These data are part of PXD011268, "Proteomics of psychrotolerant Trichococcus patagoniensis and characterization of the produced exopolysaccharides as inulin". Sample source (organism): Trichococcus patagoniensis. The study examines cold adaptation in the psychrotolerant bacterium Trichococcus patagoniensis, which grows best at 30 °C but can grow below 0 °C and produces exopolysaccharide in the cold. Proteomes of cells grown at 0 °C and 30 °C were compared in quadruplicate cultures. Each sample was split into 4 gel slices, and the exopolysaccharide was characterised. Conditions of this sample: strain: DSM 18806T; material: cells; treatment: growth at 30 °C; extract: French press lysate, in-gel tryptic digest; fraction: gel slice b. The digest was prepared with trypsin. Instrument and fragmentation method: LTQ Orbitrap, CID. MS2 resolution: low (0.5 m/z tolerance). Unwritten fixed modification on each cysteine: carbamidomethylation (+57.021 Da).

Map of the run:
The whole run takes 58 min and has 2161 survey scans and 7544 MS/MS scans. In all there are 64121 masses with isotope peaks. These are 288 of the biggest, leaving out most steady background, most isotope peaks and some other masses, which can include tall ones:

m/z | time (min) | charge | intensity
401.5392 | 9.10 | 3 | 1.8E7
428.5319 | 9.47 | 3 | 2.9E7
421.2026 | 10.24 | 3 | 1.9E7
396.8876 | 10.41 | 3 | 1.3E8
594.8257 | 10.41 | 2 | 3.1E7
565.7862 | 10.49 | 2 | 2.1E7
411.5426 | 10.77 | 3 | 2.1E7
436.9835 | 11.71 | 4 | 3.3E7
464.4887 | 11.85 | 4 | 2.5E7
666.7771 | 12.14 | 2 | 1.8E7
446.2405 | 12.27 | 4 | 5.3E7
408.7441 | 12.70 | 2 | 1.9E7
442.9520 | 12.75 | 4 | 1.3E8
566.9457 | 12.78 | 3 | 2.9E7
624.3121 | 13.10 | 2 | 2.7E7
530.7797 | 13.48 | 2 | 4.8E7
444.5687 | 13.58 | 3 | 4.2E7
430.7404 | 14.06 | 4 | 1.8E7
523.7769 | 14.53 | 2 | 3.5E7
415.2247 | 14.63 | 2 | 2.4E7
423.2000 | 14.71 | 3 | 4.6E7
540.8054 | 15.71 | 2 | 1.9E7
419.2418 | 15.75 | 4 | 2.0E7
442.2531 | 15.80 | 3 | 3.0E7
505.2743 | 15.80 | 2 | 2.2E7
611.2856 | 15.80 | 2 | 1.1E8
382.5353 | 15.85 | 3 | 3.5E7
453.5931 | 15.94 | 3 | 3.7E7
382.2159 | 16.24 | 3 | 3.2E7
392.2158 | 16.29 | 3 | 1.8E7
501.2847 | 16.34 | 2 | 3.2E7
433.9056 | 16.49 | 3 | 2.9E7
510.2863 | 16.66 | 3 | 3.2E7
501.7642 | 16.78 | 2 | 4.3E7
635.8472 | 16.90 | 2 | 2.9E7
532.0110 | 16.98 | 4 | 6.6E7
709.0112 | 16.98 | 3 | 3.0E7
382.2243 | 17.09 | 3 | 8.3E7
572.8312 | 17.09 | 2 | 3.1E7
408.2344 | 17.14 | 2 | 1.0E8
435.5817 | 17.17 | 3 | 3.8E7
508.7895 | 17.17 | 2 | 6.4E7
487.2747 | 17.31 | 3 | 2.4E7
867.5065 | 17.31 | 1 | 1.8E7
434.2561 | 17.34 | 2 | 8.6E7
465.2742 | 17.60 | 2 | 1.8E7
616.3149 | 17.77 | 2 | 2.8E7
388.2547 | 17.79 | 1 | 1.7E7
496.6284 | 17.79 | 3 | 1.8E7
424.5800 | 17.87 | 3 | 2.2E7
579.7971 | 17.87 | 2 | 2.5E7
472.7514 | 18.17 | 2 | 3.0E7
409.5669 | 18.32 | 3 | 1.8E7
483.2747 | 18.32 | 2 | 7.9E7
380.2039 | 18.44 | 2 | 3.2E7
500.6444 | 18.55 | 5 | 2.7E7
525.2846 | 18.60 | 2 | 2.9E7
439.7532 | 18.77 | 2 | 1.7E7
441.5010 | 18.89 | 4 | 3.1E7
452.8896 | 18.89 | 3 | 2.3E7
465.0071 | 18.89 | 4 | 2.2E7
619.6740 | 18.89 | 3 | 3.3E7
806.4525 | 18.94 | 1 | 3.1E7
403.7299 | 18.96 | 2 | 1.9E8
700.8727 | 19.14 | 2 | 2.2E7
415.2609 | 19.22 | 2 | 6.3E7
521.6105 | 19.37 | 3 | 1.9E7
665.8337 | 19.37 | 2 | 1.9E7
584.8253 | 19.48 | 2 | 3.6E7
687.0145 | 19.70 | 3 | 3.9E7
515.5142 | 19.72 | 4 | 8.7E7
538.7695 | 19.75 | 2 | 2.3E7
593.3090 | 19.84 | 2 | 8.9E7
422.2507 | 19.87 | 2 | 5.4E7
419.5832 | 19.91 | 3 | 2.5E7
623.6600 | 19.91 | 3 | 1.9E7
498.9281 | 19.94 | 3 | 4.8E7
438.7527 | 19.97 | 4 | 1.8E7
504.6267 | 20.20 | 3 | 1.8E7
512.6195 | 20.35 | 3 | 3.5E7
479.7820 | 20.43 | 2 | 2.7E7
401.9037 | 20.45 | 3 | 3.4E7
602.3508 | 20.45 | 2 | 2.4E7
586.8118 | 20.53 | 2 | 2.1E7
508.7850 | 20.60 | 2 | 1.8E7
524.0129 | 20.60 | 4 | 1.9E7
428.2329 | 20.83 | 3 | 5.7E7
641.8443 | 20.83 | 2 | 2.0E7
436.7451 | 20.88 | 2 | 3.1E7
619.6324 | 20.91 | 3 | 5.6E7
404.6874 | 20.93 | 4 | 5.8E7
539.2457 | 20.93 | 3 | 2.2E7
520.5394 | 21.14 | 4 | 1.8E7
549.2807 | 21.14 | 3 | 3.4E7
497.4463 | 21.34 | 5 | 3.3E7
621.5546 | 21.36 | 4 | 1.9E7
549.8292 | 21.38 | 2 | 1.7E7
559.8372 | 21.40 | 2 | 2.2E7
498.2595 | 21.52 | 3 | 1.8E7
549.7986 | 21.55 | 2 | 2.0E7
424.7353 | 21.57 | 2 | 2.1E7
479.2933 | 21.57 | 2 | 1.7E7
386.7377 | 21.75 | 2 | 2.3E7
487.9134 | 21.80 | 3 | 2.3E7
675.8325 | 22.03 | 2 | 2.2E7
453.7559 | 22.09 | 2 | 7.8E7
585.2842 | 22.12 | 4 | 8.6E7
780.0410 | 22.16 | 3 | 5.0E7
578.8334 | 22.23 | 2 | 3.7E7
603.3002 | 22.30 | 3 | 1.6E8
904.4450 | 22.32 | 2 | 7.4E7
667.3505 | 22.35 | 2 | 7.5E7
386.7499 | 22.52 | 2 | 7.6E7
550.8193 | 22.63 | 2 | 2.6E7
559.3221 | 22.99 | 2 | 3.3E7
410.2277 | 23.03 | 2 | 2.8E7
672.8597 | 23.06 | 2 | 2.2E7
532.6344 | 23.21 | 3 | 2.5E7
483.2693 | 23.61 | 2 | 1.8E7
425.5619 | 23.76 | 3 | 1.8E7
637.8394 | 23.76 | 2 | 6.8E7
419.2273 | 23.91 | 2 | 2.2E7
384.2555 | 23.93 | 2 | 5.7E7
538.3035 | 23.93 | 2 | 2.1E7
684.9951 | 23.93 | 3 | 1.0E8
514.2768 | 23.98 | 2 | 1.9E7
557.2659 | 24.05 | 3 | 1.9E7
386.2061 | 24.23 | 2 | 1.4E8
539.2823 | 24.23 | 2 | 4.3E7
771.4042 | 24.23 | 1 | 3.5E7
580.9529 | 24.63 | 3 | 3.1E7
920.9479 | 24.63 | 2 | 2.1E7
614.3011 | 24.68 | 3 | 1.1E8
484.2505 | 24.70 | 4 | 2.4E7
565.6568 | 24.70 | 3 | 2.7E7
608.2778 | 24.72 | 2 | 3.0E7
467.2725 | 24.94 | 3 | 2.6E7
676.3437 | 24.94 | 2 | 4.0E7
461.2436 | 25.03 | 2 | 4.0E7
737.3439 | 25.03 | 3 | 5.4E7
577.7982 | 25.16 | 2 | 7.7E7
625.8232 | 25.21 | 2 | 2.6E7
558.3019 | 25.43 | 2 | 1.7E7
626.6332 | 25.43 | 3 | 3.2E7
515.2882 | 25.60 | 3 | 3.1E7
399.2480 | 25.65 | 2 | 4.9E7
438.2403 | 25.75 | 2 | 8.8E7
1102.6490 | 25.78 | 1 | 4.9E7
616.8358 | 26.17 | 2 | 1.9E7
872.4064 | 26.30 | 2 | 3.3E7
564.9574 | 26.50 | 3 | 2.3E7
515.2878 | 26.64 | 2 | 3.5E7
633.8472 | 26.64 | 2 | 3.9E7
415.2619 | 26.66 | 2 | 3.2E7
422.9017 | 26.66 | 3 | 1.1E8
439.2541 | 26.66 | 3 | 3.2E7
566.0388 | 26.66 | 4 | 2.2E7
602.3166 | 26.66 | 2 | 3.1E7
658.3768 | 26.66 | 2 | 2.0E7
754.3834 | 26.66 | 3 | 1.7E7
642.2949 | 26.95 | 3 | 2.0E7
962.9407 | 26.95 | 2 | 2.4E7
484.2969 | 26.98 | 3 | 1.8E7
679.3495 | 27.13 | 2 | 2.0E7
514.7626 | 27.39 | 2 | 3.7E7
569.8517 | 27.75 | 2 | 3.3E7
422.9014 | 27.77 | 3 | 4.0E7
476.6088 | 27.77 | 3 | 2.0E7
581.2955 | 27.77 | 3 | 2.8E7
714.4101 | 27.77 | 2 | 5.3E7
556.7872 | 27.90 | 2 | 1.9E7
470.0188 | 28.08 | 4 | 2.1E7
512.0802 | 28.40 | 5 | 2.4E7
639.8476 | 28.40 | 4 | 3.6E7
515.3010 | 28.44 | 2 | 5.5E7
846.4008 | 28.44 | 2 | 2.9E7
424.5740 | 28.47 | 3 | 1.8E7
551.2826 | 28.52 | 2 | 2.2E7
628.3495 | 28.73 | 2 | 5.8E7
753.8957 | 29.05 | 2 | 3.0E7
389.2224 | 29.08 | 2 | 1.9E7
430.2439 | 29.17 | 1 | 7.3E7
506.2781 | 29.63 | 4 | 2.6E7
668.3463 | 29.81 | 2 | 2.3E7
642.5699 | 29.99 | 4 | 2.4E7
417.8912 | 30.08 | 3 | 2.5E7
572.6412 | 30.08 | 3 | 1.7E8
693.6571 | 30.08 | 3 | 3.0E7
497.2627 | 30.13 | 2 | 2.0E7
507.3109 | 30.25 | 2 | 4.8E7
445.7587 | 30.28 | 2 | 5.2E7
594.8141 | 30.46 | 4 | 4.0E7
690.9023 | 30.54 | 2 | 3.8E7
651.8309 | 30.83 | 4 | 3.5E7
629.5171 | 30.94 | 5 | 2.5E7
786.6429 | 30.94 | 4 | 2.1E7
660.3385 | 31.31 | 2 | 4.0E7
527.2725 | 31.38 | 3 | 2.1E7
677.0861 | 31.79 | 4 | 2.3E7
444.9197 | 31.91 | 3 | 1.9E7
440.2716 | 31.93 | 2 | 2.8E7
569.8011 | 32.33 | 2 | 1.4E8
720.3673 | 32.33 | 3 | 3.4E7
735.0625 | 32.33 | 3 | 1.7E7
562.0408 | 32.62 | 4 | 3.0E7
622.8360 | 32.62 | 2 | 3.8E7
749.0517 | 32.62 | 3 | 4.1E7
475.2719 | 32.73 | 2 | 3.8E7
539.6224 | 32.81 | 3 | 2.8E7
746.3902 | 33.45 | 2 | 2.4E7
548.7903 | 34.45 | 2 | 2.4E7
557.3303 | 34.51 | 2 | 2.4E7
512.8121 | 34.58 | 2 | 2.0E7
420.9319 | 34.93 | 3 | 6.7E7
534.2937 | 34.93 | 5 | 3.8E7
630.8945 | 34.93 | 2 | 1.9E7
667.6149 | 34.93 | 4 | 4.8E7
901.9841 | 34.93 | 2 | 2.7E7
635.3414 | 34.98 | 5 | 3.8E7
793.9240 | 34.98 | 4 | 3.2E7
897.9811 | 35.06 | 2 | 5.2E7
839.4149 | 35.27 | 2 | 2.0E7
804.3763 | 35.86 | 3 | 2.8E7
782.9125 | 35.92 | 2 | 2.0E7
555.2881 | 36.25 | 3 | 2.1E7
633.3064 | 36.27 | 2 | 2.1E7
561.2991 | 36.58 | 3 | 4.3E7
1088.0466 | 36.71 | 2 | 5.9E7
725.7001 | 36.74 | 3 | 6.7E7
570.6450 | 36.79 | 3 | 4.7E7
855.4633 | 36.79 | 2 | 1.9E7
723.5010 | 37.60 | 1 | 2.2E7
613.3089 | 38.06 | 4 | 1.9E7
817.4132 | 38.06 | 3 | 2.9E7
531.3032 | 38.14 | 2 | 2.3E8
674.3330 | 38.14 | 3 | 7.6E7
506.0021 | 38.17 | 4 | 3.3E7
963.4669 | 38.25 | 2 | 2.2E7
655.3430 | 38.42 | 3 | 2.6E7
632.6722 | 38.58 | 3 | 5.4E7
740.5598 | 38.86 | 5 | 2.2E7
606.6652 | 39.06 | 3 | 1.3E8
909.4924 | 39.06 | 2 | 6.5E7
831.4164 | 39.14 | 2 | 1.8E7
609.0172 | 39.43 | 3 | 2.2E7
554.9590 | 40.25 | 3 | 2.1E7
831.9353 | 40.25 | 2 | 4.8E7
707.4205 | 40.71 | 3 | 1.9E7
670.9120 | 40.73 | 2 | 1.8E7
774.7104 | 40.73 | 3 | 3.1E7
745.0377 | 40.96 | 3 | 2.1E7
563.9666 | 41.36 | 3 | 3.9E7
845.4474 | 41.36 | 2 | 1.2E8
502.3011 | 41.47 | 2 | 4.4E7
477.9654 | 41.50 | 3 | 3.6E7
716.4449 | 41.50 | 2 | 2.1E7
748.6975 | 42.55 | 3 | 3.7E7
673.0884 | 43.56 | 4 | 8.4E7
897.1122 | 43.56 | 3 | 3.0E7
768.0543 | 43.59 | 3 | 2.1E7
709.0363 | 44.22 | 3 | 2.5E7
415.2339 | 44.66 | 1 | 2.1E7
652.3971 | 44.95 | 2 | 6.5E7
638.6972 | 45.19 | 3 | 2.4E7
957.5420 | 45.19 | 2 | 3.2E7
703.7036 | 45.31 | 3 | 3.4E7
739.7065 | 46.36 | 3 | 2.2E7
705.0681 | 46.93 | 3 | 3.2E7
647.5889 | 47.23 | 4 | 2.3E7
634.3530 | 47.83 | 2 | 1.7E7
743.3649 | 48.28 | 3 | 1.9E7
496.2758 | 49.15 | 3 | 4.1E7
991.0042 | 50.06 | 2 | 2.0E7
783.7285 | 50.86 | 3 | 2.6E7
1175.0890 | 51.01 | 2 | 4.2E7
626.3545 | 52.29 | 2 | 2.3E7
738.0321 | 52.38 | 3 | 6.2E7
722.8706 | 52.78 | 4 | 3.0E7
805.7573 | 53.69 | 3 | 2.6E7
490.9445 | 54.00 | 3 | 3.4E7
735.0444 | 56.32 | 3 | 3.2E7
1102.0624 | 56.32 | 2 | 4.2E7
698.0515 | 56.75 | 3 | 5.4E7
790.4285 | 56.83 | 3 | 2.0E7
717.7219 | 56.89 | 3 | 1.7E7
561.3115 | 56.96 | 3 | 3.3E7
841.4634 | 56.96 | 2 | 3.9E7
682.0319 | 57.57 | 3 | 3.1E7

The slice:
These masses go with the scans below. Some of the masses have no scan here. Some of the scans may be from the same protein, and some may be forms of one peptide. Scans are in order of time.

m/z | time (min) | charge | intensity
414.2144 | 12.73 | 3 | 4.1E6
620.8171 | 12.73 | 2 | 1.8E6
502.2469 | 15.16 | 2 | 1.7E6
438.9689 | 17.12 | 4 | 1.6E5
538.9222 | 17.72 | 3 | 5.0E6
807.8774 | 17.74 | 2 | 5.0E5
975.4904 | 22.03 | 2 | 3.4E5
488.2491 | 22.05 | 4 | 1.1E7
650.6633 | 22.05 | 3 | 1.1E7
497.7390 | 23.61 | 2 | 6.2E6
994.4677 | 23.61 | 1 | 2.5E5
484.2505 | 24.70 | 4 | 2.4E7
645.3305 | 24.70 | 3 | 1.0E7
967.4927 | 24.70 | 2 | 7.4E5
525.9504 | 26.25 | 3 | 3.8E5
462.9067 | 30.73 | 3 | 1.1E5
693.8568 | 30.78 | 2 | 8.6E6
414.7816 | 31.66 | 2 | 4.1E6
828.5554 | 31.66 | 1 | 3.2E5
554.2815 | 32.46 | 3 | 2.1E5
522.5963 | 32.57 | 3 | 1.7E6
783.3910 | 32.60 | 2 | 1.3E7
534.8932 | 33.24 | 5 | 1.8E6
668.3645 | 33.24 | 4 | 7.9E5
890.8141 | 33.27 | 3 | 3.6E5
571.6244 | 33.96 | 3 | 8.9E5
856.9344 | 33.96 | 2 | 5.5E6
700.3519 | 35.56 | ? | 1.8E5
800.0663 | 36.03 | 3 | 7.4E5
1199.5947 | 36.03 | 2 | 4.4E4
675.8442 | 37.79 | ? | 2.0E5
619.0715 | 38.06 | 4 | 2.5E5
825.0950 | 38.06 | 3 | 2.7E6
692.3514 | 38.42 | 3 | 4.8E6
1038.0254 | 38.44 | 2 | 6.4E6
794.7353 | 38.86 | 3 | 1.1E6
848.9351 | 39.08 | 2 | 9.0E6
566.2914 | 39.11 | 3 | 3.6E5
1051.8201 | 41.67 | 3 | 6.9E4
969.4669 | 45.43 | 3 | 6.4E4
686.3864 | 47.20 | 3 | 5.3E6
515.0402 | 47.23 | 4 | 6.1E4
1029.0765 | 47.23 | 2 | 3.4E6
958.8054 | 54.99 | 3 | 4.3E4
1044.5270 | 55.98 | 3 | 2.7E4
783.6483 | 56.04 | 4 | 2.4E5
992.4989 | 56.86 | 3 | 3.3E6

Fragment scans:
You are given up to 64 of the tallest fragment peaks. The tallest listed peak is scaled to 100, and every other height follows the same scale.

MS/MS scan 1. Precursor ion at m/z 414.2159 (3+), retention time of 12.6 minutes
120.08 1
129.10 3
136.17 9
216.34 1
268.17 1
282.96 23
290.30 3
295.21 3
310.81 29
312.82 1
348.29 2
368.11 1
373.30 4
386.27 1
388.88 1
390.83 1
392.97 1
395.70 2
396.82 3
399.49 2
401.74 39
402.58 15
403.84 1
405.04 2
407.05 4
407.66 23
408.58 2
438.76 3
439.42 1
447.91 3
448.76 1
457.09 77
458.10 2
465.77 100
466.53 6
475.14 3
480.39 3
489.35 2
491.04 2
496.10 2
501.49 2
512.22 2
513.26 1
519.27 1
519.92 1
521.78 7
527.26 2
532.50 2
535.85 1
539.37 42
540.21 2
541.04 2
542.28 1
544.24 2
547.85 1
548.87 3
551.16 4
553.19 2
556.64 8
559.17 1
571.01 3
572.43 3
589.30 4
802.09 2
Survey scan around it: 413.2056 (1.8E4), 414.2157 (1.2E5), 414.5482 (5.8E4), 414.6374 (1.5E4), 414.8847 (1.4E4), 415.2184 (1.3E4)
Marked peaks:
- y4, 475.14
- y5, 589.30
- y5++, 295.21
- y7++, 373.30
- y8++, 401.74
- y9++, 465.77
- y10++, 539.37
- b5, 553.19
- b8++, 447.91
- a2, 282.96
- b2 or y9+++, 310.81
Leading candidate: YFQGGVNEAKK
Match probability: 99%

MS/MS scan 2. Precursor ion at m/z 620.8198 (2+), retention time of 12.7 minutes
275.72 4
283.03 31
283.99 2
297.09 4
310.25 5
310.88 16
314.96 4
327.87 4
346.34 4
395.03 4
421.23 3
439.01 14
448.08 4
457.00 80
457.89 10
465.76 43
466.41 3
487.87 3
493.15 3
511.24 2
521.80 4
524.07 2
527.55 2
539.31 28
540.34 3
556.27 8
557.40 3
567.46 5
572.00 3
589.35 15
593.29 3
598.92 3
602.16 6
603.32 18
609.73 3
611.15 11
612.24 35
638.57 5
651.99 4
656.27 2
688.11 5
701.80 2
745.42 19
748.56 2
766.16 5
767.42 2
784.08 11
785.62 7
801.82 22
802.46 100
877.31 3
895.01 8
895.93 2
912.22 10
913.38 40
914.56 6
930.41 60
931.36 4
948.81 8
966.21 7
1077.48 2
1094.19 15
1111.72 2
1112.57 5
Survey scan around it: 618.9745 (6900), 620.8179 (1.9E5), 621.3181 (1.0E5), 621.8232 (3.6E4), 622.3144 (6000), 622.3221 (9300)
Same neutral mass as scan 1, in a different charge state and at about the same time. Recurring here: scan 1's y5, y9++ and y10++.
Marked peaks:
- y5, 589.35
- y6, 688.11
- y7, 745.42
- y8, 802.46
- y9, 930.41
- y9++, 465.76
- y10++, 539.31
- b2, 310.88
- b3, 439.01
- b7, 766.16
- b8, 895.01
- b9, 966.21
- b10, 1094.19
- y9-H2O, 912.22
- b8-H2O, 877.31
- a2, 283.03
- b8 13C, 895.93
- y9 13C, 931.36
Leading candidate: YFQGGVNEAKK
Match probability: 99%

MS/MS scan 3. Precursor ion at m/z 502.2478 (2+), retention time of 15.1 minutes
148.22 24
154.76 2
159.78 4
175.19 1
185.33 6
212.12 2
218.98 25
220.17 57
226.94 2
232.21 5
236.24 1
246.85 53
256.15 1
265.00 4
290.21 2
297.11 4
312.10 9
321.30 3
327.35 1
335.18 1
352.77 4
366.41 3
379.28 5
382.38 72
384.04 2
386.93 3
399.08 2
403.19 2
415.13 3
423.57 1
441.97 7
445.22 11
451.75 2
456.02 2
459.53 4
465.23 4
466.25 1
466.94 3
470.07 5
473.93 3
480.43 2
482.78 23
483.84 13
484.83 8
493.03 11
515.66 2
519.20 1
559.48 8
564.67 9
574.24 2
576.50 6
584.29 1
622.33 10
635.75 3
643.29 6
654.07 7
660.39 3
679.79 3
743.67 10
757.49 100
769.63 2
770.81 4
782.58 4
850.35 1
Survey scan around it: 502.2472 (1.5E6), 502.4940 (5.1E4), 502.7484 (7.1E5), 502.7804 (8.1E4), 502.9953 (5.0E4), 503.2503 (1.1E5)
Marked peaks:
- y2, 232.21
- y6, 660.39
- y7, 757.49
- y7++, 379.28
- b2, 246.85
- a2, 218.98
- a4, 445.22
- precursor-H2O++, 493.03
Leading candidate: M[Oxidation]VPEGIEGR
Match probability: 98%

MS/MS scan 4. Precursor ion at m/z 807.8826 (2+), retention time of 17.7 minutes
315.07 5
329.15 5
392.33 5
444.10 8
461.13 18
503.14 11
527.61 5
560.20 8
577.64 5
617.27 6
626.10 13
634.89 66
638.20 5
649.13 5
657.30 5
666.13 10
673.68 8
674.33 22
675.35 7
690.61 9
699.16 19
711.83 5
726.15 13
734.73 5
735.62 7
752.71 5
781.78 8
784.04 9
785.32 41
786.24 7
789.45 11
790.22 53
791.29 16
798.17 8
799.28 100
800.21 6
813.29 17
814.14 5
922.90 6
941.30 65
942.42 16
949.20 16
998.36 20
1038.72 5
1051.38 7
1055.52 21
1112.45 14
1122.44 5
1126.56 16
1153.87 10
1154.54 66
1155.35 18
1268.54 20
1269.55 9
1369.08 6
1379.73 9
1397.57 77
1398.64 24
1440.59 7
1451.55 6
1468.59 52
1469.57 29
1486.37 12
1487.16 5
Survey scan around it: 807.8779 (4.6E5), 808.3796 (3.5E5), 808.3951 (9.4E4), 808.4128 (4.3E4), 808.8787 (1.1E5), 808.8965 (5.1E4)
Marked peaks:
- y4, 461.13
- y5, 560.20
- y6, 617.27
- y7, 674.33
- y10, 1112.45
- b5, 503.14
- b6, 666.13
- b7, 813.29
- b8, 941.30
- b9, 998.36
- b10, 1055.52
- b11, 1154.54
- b13, 1397.57
- b14, 1468.59
- b14++, 734.73
- y4-NH3, 444.10
- y7-NH3, 657.30
- b6-NH3, 649.13
- b14-NH3, 1451.55
- a6, 638.20
- a14, 1440.59
- y11++ or b12++, 634.89
- y8-NH3 or a7, 785.32
- y11 or b12, 1268.54
- precursor-H2O++, 799.28
- y7 13C, 675.35
- b7 13C, 814.14
- b8 13C, 942.42
- b11 13C, 1155.35
- b13 13C, 1398.64
- b14 13C, 1469.57
Leading candidate: GSSDRYFQGGVNEAK
Match probability: 99%

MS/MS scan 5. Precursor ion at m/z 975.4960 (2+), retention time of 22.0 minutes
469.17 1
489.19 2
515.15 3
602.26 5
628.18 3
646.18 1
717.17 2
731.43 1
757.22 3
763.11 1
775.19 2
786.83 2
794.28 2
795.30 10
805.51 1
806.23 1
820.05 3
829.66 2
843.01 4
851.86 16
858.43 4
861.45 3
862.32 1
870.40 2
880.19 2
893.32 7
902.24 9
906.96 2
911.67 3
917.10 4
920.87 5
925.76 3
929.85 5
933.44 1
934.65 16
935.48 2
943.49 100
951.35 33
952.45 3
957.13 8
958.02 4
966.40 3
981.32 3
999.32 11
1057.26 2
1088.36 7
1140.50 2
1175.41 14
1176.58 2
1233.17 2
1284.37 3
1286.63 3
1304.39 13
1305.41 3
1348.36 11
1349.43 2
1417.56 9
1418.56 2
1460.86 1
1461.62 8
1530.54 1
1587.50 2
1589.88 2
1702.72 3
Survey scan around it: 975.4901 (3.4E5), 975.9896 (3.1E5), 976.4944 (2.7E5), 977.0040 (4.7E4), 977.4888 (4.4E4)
Marked peaks:
- y5, 602.26
- y6, 717.17
- y8, 951.35
- y9, 1088.36
- y10, 1175.41
- y11, 1304.39
- y12, 1417.56
- y14++, 794.28
- y16++, 858.43
- b7, 646.18
- b8, 775.19
- b10, 999.32
- b13, 1348.36
- b14, 1461.62
- b15++, 795.30
- b16, 1702.72
- b16++, 851.86
- y11-H2O, 1286.63
- b6-H2O, 515.15
- b7-H2O, 628.18
- b8-H2O, 757.22
- b10-H2O, 981.32
- b17++ or y17++, 902.24
- precursor-H2O++, 966.40
- y8 13C, 952.45
- y10 13C, 1176.58
- y11 13C, 1305.41
- b13 13C, 1349.43
- y12 13C, 1418.56
Leading candidate: M[Oxidation]SGAGLIESHPHDIQITK
Match probability: 99%

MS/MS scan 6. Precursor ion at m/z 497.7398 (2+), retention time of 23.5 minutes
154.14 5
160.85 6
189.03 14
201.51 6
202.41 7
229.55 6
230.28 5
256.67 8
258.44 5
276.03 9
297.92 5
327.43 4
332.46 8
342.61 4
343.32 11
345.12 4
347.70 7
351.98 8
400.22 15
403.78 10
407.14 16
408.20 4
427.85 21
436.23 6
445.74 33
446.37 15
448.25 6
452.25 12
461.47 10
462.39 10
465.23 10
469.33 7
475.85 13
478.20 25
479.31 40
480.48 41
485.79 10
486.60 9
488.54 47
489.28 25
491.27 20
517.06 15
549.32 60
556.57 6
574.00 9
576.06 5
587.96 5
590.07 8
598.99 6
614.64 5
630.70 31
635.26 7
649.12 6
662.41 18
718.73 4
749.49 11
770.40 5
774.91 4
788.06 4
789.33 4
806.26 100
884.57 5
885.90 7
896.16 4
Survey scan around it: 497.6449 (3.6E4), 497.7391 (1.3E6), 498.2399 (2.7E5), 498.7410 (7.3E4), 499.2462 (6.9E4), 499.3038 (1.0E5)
Marked peaks:
- y2, 276.03
- y3, 407.14
- y4, 478.20
- y5, 549.32
- y6, 662.41
- y7, 749.49
- y8, 806.26
- y8++, 403.78
- y9++, 469.33
- b2, 189.03
- b5, 446.37
- b6, 517.06
- y8-NH3, 789.33
- precursor-H2O++, 488.54
- y3 13C, 408.20
Leading candidate: GMGSLAAMEK
Match probability: 99%

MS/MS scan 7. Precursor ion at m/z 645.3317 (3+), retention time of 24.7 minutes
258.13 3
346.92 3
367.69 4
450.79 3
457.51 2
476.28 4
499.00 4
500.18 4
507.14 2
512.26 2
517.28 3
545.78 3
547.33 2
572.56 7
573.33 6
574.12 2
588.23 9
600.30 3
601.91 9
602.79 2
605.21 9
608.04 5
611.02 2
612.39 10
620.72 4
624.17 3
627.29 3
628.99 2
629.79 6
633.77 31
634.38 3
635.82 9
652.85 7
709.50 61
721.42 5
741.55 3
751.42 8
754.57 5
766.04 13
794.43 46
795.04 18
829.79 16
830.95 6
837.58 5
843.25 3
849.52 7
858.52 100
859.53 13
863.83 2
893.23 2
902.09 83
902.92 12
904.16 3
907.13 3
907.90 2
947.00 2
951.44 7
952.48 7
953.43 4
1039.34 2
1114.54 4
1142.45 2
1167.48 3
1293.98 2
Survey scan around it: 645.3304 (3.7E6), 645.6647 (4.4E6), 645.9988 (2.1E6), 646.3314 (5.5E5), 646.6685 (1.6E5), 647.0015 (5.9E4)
Relative to scan 5, this peptide measures about 16.00 Da lighter. Recurring here: that scan's y8, y14++ and y16++.
Marked peaks:
- y8, 951.44
- y10++, 588.23
- y11++, 652.85
- y12++, 709.50
- y13++, 766.04
- y14++, 794.43
- y15++, 829.79
- y16++, 858.52
- y17++, 902.09
- y17+++, 601.91
- b6, 517.28
- b3-H2O, 258.13
- b7-H2O, 612.39
Leading candidate: MSGAGLIESHPHDIQITK
Match probability: 99%

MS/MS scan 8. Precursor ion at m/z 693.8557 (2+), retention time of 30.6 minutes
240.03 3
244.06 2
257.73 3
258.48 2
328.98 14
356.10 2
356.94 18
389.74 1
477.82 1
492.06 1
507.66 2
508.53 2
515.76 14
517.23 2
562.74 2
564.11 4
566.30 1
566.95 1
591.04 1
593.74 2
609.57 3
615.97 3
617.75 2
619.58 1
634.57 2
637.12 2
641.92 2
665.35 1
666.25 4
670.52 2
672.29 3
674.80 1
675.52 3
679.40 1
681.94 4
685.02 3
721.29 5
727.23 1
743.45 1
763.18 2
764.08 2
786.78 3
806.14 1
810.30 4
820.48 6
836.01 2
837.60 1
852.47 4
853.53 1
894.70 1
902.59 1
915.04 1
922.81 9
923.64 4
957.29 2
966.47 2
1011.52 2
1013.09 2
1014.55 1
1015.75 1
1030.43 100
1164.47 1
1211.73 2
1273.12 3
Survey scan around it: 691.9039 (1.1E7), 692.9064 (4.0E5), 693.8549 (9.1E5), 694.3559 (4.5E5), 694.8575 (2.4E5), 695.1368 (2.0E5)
Marked peaks:
- y6, 721.29
- y9, 1030.43
- y9++, 515.76
- y11++, 593.74
- y12++, 637.12
- b4, 356.94
- b7, 666.25
- b3-H2O, 240.03
- b8-NH3, 763.18
- a4, 328.98
Leading candidate: ISGVPIVNDMGER
Match probability: 99%

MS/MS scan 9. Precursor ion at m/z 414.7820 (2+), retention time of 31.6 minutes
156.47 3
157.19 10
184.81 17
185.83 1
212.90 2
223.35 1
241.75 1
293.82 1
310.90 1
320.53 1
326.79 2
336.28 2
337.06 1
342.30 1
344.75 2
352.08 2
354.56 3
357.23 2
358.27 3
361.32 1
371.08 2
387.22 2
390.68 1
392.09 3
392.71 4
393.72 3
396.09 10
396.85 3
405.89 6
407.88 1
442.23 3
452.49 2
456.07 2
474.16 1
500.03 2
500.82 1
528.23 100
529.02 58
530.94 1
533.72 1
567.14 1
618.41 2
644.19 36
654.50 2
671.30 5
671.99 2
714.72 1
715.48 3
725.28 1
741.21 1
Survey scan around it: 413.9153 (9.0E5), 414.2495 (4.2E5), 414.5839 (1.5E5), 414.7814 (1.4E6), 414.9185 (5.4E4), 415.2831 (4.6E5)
Marked peaks:
- y6, 644.19
- y7, 715.48
- y7++, 358.27
- b2, 184.81
- a2, 157.19
Leading candidate: LAGLITIK
Match probability: 95%

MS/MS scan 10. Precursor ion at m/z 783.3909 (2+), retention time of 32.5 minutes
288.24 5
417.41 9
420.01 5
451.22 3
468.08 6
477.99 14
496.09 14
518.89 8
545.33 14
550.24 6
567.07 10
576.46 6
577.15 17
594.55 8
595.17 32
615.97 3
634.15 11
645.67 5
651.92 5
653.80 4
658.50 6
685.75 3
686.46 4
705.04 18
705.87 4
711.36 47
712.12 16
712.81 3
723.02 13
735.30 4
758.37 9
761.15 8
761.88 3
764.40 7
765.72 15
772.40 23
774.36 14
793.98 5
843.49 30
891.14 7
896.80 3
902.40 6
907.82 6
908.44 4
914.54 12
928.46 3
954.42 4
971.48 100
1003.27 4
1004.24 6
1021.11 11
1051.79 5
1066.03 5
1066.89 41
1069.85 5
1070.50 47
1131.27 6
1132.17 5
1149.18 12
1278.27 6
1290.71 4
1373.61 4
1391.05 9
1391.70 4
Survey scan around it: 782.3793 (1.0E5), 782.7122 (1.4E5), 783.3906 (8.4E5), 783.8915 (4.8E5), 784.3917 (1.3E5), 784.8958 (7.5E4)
Marked peaks:
- y2, 288.24
- y3, 417.41
- y4, 545.33
- y5, 658.50
- y6, 772.40
- y7, 843.49
- y8, 914.54
- y9, 971.48
- y10, 1070.50
- y12, 1290.71
- y13++, 711.36
- b5, 496.09
- b6, 595.17
- b8, 723.02
- b10, 908.44
- b14, 1391.70
- y9-NH3, 954.42
- b5-H2O, 477.99
- b6-H2O, 577.15
- b7-H2O, 634.15
- b11-H2O, 1003.27
- b11-NH3, 1004.24
- b14-H2O, 1373.61
- a5, 468.08
- a6, 567.07
- precursor-H2O++, 774.36
Leading candidate: SGMGYVGAANLQELR
Match probability: 99%

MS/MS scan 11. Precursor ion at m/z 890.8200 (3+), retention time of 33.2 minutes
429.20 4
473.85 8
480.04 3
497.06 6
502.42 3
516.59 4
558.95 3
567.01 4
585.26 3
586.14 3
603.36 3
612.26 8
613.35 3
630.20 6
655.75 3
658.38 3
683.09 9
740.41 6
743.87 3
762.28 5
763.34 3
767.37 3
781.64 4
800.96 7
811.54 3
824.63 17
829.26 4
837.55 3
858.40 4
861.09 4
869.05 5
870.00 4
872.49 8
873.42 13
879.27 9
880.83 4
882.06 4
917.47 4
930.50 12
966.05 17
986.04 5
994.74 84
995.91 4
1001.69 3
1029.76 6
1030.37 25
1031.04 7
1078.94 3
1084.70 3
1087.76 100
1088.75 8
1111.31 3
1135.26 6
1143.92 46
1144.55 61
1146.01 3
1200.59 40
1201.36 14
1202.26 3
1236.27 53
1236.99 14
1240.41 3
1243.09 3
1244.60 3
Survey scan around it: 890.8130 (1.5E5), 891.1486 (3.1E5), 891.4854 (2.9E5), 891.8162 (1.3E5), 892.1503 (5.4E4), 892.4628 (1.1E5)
Marked peaks:
- y18++, 930.50
- y19++, 966.05
- y20++, 994.74
- y21++, 1030.37
- y22++, 1087.76
- y23++, 1144.55
- y24++, 1200.59
- y25++, 1236.27
- y25+++, 824.63
- b5, 497.06
- b6, 612.26
- b7, 683.09
- b6 13C, 613.35
Leading candidate: AQALLDAGADAIVIDTAHGHSAGVIRK
Match probability: 90%

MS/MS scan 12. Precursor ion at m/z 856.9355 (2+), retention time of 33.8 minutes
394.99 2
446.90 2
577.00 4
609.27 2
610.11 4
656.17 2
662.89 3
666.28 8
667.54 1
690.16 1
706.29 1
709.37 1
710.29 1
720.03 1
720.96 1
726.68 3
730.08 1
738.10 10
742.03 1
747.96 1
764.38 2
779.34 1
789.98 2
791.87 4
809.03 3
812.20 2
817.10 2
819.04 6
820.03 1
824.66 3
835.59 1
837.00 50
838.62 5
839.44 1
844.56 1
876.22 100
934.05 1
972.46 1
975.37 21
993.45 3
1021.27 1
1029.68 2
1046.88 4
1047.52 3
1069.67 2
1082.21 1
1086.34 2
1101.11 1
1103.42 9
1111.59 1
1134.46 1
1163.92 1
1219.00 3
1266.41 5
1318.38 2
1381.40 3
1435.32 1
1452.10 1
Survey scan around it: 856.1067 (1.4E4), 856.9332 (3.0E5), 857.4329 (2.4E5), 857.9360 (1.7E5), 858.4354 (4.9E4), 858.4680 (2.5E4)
Marked peaks:
- y5, 609.27
- y6, 666.28
- y8, 876.22
- y9, 975.37
- y10, 1103.42
- y11, 1266.41
- y12, 1381.40
- y13++, 726.68
- b4, 446.90
- b5, 610.11
- b6, 738.10
- b7, 837.00
- b9, 1047.52
- b12, 1318.38
- b7-H2O, 819.04
- b7-H2O 13C, 820.03
Leading candidate: FIADYQVPIGDVM[Oxidation]TK
Match probability: 99%

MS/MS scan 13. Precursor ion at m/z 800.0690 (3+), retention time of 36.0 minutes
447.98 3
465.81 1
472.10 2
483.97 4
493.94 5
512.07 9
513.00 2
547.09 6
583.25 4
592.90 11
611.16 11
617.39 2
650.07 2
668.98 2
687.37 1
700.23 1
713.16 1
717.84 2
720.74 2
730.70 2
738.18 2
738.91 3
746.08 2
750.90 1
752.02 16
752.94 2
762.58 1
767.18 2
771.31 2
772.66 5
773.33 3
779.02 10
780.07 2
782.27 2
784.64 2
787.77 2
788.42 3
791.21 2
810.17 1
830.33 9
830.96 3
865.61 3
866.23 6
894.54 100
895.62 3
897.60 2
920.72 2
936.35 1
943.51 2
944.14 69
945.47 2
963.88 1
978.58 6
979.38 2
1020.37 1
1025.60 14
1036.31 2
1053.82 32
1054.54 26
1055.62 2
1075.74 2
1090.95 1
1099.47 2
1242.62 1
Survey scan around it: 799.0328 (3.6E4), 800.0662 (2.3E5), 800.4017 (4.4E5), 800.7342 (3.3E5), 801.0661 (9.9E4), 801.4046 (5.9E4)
Marked peaks:
- y10++, 617.39
- y14++, 830.33
- y15++, 866.23
- y16++, 894.54
- y17++, 944.14
- y18++, 1025.60
- y19++, 1053.82
- y20+++, 752.02
- b5, 512.07
- b6, 611.16
- b15-H2O++, 773.33
- b5 13C, 513.00
Leading candidate: SGM[Oxidation]GYVGAANLQELRDNAQFIK
Match probability: 99%

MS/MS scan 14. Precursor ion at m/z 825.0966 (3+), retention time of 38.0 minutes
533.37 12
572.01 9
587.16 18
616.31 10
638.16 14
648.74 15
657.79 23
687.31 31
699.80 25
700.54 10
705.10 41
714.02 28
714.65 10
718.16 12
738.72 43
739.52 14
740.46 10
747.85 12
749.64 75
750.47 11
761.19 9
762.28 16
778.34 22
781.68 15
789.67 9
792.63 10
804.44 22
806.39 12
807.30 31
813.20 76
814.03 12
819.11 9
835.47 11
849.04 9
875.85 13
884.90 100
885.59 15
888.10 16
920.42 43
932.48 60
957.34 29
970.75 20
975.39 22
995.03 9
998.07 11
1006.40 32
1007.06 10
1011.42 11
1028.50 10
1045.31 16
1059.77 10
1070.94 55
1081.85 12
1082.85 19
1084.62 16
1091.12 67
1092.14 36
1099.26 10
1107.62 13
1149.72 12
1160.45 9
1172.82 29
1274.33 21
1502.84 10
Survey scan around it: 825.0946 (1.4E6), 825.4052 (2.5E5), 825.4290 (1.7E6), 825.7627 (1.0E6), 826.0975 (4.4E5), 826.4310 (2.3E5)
Marked peaks:
- y5, 533.37
- y7, 705.10
- y8, 804.44
- y10, 975.39
- y14++, 687.31
- y22++, 1172.82
- b11++, 657.79
- b13++, 749.64
- b15++, 835.47
- b16++, 884.90
- b17++, 920.42
- b19++, 1006.40
- b20++, 1070.94
- y6-H2O, 616.31
- y10-H2O, 957.34
- b5-H2O, 638.16
- b8-H2O, 1011.42
- b14++ or y16-H2O++, 778.34
- precursor-H2O+++, 819.11
Leading candidate: EIREQFPEATLIAGNVATAEGTR
Match probability: 99%

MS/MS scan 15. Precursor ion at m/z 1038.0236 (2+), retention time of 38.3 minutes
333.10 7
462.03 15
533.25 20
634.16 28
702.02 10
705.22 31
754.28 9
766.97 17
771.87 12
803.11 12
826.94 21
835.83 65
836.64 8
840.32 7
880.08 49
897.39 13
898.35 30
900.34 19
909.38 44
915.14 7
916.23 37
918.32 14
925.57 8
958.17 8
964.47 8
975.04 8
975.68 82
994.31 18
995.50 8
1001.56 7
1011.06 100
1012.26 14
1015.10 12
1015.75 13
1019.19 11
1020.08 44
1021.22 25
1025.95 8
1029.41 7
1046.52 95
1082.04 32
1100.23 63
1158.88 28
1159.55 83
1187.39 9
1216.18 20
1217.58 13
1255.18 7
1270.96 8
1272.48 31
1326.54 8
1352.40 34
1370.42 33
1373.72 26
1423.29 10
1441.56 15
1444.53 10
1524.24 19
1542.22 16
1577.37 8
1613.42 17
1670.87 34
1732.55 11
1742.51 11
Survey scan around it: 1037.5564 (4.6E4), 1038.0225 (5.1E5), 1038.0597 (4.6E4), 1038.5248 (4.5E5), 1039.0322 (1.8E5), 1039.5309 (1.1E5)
Relative to scan 14, this peptide measures about 398.24 Da lighter. Shared peaks include scan 14's y5, y7 and y10.
Marked peaks:
- y3, 333.10
- y4, 462.03
- y5, 533.25
- y6, 634.16
- y7, 705.22
- y9, 918.32
- y10, 975.68
- y11, 1046.52
- y12, 1159.55
- y13, 1272.48
- y14, 1373.72
- y15, 1444.53
- y17, 1670.87
- y17++, 835.83
- y18++, 909.38
- b6, 702.02
- b7, 803.11
- b8, 916.23
- b10, 1100.23
- b13, 1370.42
- b14, 1441.56
- y17-H2O++, 826.94
- y19-H2O++, 964.47
- b8-H2O, 898.35
- a9, 1001.56
- y9-H2O or y18-H2O++, 900.34
Leading candidate: EQFPEATLIAGNVATAEGTR
Match probability: 99%

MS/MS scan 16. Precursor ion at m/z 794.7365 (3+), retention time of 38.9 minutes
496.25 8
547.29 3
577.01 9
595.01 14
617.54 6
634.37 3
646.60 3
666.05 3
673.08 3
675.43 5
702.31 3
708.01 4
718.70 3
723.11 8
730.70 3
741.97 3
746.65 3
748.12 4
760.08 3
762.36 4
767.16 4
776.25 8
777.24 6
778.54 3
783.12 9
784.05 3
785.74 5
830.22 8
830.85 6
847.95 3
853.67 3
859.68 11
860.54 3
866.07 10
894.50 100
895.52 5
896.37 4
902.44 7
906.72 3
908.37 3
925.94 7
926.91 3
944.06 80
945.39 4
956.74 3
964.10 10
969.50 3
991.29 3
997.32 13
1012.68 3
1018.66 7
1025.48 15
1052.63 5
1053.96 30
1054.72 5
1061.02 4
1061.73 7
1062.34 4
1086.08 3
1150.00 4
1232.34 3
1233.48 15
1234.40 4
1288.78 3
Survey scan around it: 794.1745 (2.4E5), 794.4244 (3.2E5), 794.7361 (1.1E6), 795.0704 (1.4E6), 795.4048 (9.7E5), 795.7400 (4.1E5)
Compared with scan 13, this peptide measures about 16.00 Da lighter. Shared peaks include scan 13's y15++, y16++, y17++, y18++ and y19++. Shifted by that mass: that scan's b6 to 595.01.
Marked peaks:
- y8, 991.29
- y10, 1233.48
- y15++, 866.07
- y16++, 894.50
- y17++, 944.06
- y18++, 1025.48
- y19++, 1053.96
- b6, 595.01
- b8, 723.11
- b10, 908.37
- b6-H2O, 577.01
- y10 13C, 1234.40
Leading candidate: SGMGYVGAANLQELRDNAQFIK
Match probability: 90%

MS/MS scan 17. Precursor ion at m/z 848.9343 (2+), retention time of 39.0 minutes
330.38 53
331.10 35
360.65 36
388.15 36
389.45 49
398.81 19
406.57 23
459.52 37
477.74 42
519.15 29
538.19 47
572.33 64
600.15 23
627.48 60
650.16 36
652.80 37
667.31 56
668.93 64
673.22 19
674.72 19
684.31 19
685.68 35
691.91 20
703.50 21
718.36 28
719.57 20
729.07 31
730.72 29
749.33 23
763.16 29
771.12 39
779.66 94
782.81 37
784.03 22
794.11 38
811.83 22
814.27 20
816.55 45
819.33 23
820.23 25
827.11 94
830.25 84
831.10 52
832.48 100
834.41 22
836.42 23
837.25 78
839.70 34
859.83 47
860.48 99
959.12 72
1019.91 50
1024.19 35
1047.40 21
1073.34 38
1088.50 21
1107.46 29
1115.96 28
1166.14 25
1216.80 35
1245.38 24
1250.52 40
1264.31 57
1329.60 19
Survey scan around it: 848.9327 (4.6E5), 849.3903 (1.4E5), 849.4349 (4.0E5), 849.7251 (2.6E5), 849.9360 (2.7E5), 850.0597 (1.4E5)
Relative to scan 12, the neutral mass is about 16.00 Da lighter. Recurring here: that scan's b7 and b9. Shifted by that mass: scan 12's y6 to 650.16, y8 to 860.48, y9 to 959.12, y11 to 1250.52.
Marked peaks:
- y6, 650.16
- y7, 763.16
- y8, 860.48
- y9, 959.12
- y11, 1250.52
- b7, 837.25
- b9, 1047.40
- b7-H2O, 819.33
- b7-NH3, 820.23
- precursor-H2O++, 839.70
Leading candidate: FIADYQVPIGDVMTK
Match probability: 90%

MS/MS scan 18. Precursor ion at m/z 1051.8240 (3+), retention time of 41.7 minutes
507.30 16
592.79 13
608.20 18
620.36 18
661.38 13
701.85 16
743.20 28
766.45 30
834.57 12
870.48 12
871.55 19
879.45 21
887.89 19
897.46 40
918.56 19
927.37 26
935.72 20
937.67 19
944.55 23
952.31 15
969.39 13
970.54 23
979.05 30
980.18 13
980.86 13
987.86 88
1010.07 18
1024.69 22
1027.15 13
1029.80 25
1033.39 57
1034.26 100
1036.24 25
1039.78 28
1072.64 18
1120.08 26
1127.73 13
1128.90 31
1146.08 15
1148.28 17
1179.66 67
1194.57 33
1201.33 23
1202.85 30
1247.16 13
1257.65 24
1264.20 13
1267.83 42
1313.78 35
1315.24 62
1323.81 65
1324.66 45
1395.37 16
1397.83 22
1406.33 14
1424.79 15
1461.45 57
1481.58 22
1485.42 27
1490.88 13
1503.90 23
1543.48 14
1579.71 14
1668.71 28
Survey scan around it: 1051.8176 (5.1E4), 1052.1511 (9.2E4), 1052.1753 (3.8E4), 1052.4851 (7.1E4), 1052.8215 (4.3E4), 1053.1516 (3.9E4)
Marked peaks:
- y4, 507.30
- y5, 620.36
- y10, 1179.66
- y15, 1668.71
- y16++, 870.48
- y17++, 927.37
- y20++, 1072.64
- y21++, 1128.90
- y22++, 1194.57
- b9, 766.45
- b10, 897.46
- b20++, 944.55
- b21++, 987.86
- b25++, 1202.85
- b26++, 1267.83
- b28++, 1397.83
- b29++, 1461.45
- b21-H2O++, 979.05
- b27-H2O++, 1315.24
- b10-H2O or y7-NH3, 879.45
Leading candidate: AMAAGGHAVMLGSM[Oxidation]LAGTDESPGEFEIFQGR
Match probability: 98%

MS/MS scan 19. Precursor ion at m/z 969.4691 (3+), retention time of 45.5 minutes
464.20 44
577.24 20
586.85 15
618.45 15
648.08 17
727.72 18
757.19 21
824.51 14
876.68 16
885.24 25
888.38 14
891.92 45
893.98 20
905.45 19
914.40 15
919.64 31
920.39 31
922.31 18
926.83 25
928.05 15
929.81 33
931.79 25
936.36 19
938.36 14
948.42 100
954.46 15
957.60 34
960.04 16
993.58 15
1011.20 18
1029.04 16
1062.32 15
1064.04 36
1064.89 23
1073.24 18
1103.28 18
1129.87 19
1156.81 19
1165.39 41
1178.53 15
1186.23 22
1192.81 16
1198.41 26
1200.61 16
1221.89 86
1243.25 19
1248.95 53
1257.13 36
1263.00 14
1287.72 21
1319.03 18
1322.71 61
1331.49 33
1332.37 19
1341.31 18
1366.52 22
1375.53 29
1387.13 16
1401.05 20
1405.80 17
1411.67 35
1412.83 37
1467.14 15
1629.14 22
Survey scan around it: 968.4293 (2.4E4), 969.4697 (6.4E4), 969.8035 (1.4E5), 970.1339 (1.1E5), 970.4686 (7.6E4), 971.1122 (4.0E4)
Marked peaks:
- y4, 464.20
- y5, 577.24
- y25+++, 893.98
- y26+++, 931.79
- b13++, 727.72
- b17++, 936.36
- b18++, 993.58
- b19++, 1029.04
- b22++, 1165.39
- b23++, 1221.89
- b25++, 1331.49
- b26++, 1366.52
Leading candidate: NLHLNIPIMSASM[Dioxidation]DTVTDAAMAIAM[Oxidation]AR
Match probability: 60%
Also possible: NLHLNIPIM[Dioxidation]SASMDTVTDAAMAIAM[Oxidation]AR (prob. 20%); none of these (prob. 20%)

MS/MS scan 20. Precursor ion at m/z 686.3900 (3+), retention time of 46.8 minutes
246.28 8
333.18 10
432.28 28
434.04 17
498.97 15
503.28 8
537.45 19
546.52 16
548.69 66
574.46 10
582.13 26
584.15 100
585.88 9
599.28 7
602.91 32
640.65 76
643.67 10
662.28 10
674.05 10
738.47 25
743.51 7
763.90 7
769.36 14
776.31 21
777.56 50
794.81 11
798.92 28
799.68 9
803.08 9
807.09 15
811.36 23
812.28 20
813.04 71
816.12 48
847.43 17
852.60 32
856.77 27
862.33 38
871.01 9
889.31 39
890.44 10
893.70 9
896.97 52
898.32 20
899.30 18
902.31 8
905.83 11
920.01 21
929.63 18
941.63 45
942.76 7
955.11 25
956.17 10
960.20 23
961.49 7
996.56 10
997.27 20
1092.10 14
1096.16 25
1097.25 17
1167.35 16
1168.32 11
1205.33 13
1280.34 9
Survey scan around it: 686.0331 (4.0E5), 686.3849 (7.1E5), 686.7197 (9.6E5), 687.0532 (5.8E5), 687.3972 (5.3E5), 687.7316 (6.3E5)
Marked peaks:
- y2, 246.28
- y4, 432.28
- y5, 503.28
- y6, 574.46
- y8, 852.60
- y14++, 738.47
- y16++, 816.12
Leading candidate: VVAGVGVPQITAIYDAASVAR
Match probability: 90%

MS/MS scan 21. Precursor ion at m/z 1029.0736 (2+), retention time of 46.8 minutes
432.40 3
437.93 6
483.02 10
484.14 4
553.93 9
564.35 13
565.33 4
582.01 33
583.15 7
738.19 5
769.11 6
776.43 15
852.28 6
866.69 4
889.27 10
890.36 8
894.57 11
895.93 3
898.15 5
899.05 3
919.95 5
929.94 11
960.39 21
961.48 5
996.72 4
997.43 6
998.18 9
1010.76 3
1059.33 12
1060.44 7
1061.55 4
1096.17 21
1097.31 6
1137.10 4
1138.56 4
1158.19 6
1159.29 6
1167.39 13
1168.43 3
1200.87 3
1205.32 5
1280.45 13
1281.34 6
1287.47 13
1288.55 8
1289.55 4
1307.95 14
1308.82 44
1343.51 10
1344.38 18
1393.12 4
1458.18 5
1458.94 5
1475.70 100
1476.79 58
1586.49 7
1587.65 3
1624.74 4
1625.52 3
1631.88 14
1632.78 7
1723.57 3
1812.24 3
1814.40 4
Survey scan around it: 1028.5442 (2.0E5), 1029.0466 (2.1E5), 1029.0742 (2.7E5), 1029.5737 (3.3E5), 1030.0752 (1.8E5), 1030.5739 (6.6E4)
Marked peaks:
- y8, 852.28
- y14, 1475.70
- y14++, 738.19
- y16, 1631.88
- y18++, 894.57
- y19++, 929.94
- b6, 483.02
- b7, 582.01
- b7-H2O, 564.35
- b6 13C, 484.14
- b7-H2O 13C, 565.33
- b7 13C, 583.15
- y14 13C, 1476.79
- y16 13C, 1632.78
Leading candidate: VVAGVGVPQITAIYDAASVAR
Match probability: 90%

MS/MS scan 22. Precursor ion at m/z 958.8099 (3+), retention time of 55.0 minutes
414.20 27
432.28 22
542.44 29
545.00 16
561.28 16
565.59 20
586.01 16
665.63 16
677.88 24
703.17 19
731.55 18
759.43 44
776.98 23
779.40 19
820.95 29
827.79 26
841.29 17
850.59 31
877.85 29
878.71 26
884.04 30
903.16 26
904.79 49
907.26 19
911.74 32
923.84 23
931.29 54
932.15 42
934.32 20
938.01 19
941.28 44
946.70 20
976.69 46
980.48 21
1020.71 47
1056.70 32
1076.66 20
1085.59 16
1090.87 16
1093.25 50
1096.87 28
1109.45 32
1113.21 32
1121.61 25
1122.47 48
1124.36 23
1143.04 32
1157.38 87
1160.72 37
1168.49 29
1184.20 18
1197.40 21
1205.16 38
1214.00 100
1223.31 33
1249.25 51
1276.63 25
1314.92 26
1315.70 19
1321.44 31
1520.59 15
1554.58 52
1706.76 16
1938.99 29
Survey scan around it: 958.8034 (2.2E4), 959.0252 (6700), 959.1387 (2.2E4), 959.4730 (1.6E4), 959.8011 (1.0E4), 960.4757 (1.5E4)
Marked peaks:
- y5, 561.28
- y11, 1121.61
- y13, 1321.44
- y18++, 907.26
- y19++, 980.48
- y21++, 1085.59
- b16++, 877.85
- b20++, 1056.70
- b21++, 1122.47
- b22++, 1157.38
- b23++, 1214.00
- y21-H2O++, 1076.66
- b18-H2O++, 976.69
- b21-H2O++, 1113.21
- b23-H2O++, 1205.16
- y16++ or b15++, 827.79
- y10 or b19++, 1020.71
Leading candidate: NLHLNIPIM[Oxidation]SASMDTVTDAAMAIAMAR
Match probability: 55%
Also possible: NLHLNIPIMSASM[Oxidation]DTVTDAAMAIAMAR (prob. 35%)

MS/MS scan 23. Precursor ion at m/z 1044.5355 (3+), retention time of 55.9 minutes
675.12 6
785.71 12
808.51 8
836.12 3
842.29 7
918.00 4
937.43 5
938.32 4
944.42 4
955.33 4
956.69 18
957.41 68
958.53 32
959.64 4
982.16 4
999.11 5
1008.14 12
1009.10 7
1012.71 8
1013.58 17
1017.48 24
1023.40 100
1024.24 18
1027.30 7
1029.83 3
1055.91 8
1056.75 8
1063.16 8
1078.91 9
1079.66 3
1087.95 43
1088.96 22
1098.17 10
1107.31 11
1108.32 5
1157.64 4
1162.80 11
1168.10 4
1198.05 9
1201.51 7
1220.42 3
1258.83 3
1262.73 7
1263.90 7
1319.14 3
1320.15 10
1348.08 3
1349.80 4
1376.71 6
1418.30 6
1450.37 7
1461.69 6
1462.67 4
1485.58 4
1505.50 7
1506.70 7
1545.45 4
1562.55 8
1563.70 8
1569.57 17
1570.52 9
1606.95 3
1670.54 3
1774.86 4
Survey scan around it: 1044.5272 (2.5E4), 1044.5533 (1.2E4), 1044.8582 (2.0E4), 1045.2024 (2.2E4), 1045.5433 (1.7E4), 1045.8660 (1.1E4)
Marked peaks:
- y8, 937.43
- y9, 1008.14
- y10, 1107.31
- y11, 1220.42
- y14, 1569.57
- y14++, 785.71
- y15, 1670.54
- y19++, 1087.95
- b8, 842.29
- b9, 957.41
- b11, 1201.51
- b13, 1461.69
- b14, 1562.55
- b16, 1774.86
- b18++, 1012.71
- b20++, 1098.17
- b21++, 1162.80
- b22++, 1198.05
- b23++, 1262.73
- b24++, 1320.15
- y19-H2O++, 1078.91
- b17++ or y17-H2O++, 956.69
- b9 13C, 958.53
- y9 13C, 1009.10
- y10 13C, 1108.32
- b13 13C, 1462.67
- b14 13C, 1563.70
- y14 13C, 1570.52
Leading candidate: RSESGVIIDPFFLTPDHLVAEAENLM[Oxidation]SK
Match probability: 99%

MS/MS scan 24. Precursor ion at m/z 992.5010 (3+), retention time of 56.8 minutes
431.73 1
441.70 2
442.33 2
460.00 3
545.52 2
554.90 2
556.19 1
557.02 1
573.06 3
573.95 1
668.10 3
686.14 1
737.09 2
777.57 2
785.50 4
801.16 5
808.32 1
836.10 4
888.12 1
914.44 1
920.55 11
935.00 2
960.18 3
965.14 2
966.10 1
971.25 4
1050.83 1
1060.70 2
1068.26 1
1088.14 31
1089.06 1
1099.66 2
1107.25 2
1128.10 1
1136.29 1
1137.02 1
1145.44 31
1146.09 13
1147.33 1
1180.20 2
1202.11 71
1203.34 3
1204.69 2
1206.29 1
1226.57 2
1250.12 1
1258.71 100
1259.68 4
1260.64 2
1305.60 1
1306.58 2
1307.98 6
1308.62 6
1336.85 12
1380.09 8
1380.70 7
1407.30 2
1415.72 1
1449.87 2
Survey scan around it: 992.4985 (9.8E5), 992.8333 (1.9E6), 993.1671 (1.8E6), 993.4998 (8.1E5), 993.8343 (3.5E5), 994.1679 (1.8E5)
Against scan 23, this peptide measures about 156.10 Da lighter. Recurring here: that scan's y10, y14++ and y19++. Shifted by that mass, divided by the ion's charge: scan 23's b9 to 801.16 (b8 here), b18++ to 935.00 (b17++ here).
Marked peaks:
- y10, 1107.25
- y14++, 785.50
- y15++, 836.10
- y19++, 1088.14
- y20++, 1145.44
- y21++, 1202.11
- y22++, 1258.71
- y23++, 1307.98
- y24++, 1336.85
- y25++, 1380.09
- y25+++, 920.55
- b5, 460.00
- b6, 573.06
- b8, 801.16
- b17++, 935.00
- b7-H2O, 668.10
Leading candidate: SESGVIIDPFFLTPDHLVAEAENLM[Oxidation]SK
Match probability: 99%

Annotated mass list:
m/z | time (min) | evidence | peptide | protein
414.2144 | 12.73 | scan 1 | YFQGGVNEAKK | guaB
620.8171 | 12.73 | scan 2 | YFQGGVNEAKK | guaB
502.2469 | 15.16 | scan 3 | M[Oxidation]VPEGIEGR | guaB
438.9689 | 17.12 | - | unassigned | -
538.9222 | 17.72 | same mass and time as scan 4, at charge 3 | GSSDRYFQGGVNEAK | guaB
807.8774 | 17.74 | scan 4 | GSSDRYFQGGVNEAK | guaB
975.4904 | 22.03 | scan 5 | M[Oxidation]SGAGLIESHPHDIQITK | guaB
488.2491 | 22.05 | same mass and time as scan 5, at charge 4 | M[Oxidation]SGAGLIESHPHDIQITK | guaB
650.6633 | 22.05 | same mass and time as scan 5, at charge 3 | M[Oxidation]SGAGLIESHPHDIQITK | guaB
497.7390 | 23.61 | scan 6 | GMGSLAAMEK | guaB
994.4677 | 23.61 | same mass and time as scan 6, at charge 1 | GMGSLAAMEK | guaB
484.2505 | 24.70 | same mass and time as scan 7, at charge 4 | MSGAGLIESHPHDIQITK | guaB
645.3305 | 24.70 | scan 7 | MSGAGLIESHPHDIQITK | guaB
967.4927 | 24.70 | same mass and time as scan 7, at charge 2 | MSGAGLIESHPHDIQITK | guaB
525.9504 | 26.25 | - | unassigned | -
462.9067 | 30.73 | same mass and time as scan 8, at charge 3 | ISGVPIVNDMGER | guaB
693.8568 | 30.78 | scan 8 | ISGVPIVNDMGER | guaB
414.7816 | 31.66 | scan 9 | LAGLITIK | guaB
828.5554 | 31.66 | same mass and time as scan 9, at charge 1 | LAGLITIK | guaB
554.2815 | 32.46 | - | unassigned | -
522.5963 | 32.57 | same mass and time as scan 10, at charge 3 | SGMGYVGAANLQELR | guaB
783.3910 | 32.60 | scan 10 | SGMGYVGAANLQELR | guaB
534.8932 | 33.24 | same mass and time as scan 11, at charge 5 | AQALLDAGADAIVIDTAHGHSAGVIRK | guaB
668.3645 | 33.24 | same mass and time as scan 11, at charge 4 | AQALLDAGADAIVIDTAHGHSAGVIRK | guaB
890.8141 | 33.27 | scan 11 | AQALLDAGADAIVIDTAHGHSAGVIRK | guaB
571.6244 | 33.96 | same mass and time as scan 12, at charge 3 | FIADYQVPIGDVM[Oxidation]TK | guaB
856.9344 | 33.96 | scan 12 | FIADYQVPIGDVM[Oxidation]TK | guaB
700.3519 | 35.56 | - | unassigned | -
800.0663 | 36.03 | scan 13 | SGM[Oxidation]GYVGAANLQELRDNAQFIK | guaB
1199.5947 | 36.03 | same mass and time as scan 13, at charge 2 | SGM[Oxidation]GYVGAANLQELRDNAQFIK | guaB
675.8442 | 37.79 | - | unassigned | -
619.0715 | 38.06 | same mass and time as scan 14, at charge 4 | EIREQFPEATLIAGNVATAEGTR | guaB
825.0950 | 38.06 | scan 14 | EIREQFPEATLIAGNVATAEGTR | guaB
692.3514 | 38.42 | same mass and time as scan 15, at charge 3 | EQFPEATLIAGNVATAEGTR | guaB
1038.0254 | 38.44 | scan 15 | EQFPEATLIAGNVATAEGTR | guaB
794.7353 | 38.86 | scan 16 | SGMGYVGAANLQELRDNAQFIK | guaB
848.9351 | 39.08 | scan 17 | FIADYQVPIGDVMTK | guaB
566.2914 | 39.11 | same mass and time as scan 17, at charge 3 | FIADYQVPIGDVMTK | guaB
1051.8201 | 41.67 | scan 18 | AMAAGGHAVMLGSM[Oxidation]LAGTDESPGEFEIFQGR | guaB
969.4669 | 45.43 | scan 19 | NLHLNIPIMSASM[Dioxidation]DTVTDAAMAIAM[Oxidation]AR (uncertain) | guaB, if the peptide is right
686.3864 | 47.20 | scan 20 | VVAGVGVPQITAIYDAASVAR | guaB
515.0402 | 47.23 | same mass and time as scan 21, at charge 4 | VVAGVGVPQITAIYDAASVAR | guaB
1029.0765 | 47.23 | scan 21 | VVAGVGVPQITAIYDAASVAR | guaB
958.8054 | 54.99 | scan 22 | NLHLNIPIM[Oxidation]SASMDTVTDAAMAIAMAR (site uncertain) | guaB
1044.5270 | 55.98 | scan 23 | RSESGVIIDPFFLTPDHLVAEAENLM[Oxidation]SK | guaB
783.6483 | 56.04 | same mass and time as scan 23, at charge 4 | RSESGVIIDPFFLTPDHLVAEAENLM[Oxidation]SK | guaB
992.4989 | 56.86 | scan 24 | SESGVIIDPFFLTPDHLVAEAENLM[Oxidation]SK | guaB

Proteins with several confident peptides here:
- Scans 1, 2, 3, 4, 5, 6, 7, 8, 9, 10, 11, 12, 13, 14, 15, 16, 17, 18, 20, 21, 22, 23 and 24: 18 peptides of Inosine-5'-monophosphate dehydrogenase (guaB, A0A2T5IIF9). These scans cover residues 41-67, 92-119, 122-134, 147-161, 197-204, 239-265, 268-290, 314-334, 355-385, 392-426 and 446-485 of its 494 residues. Scan 19 may belong here too.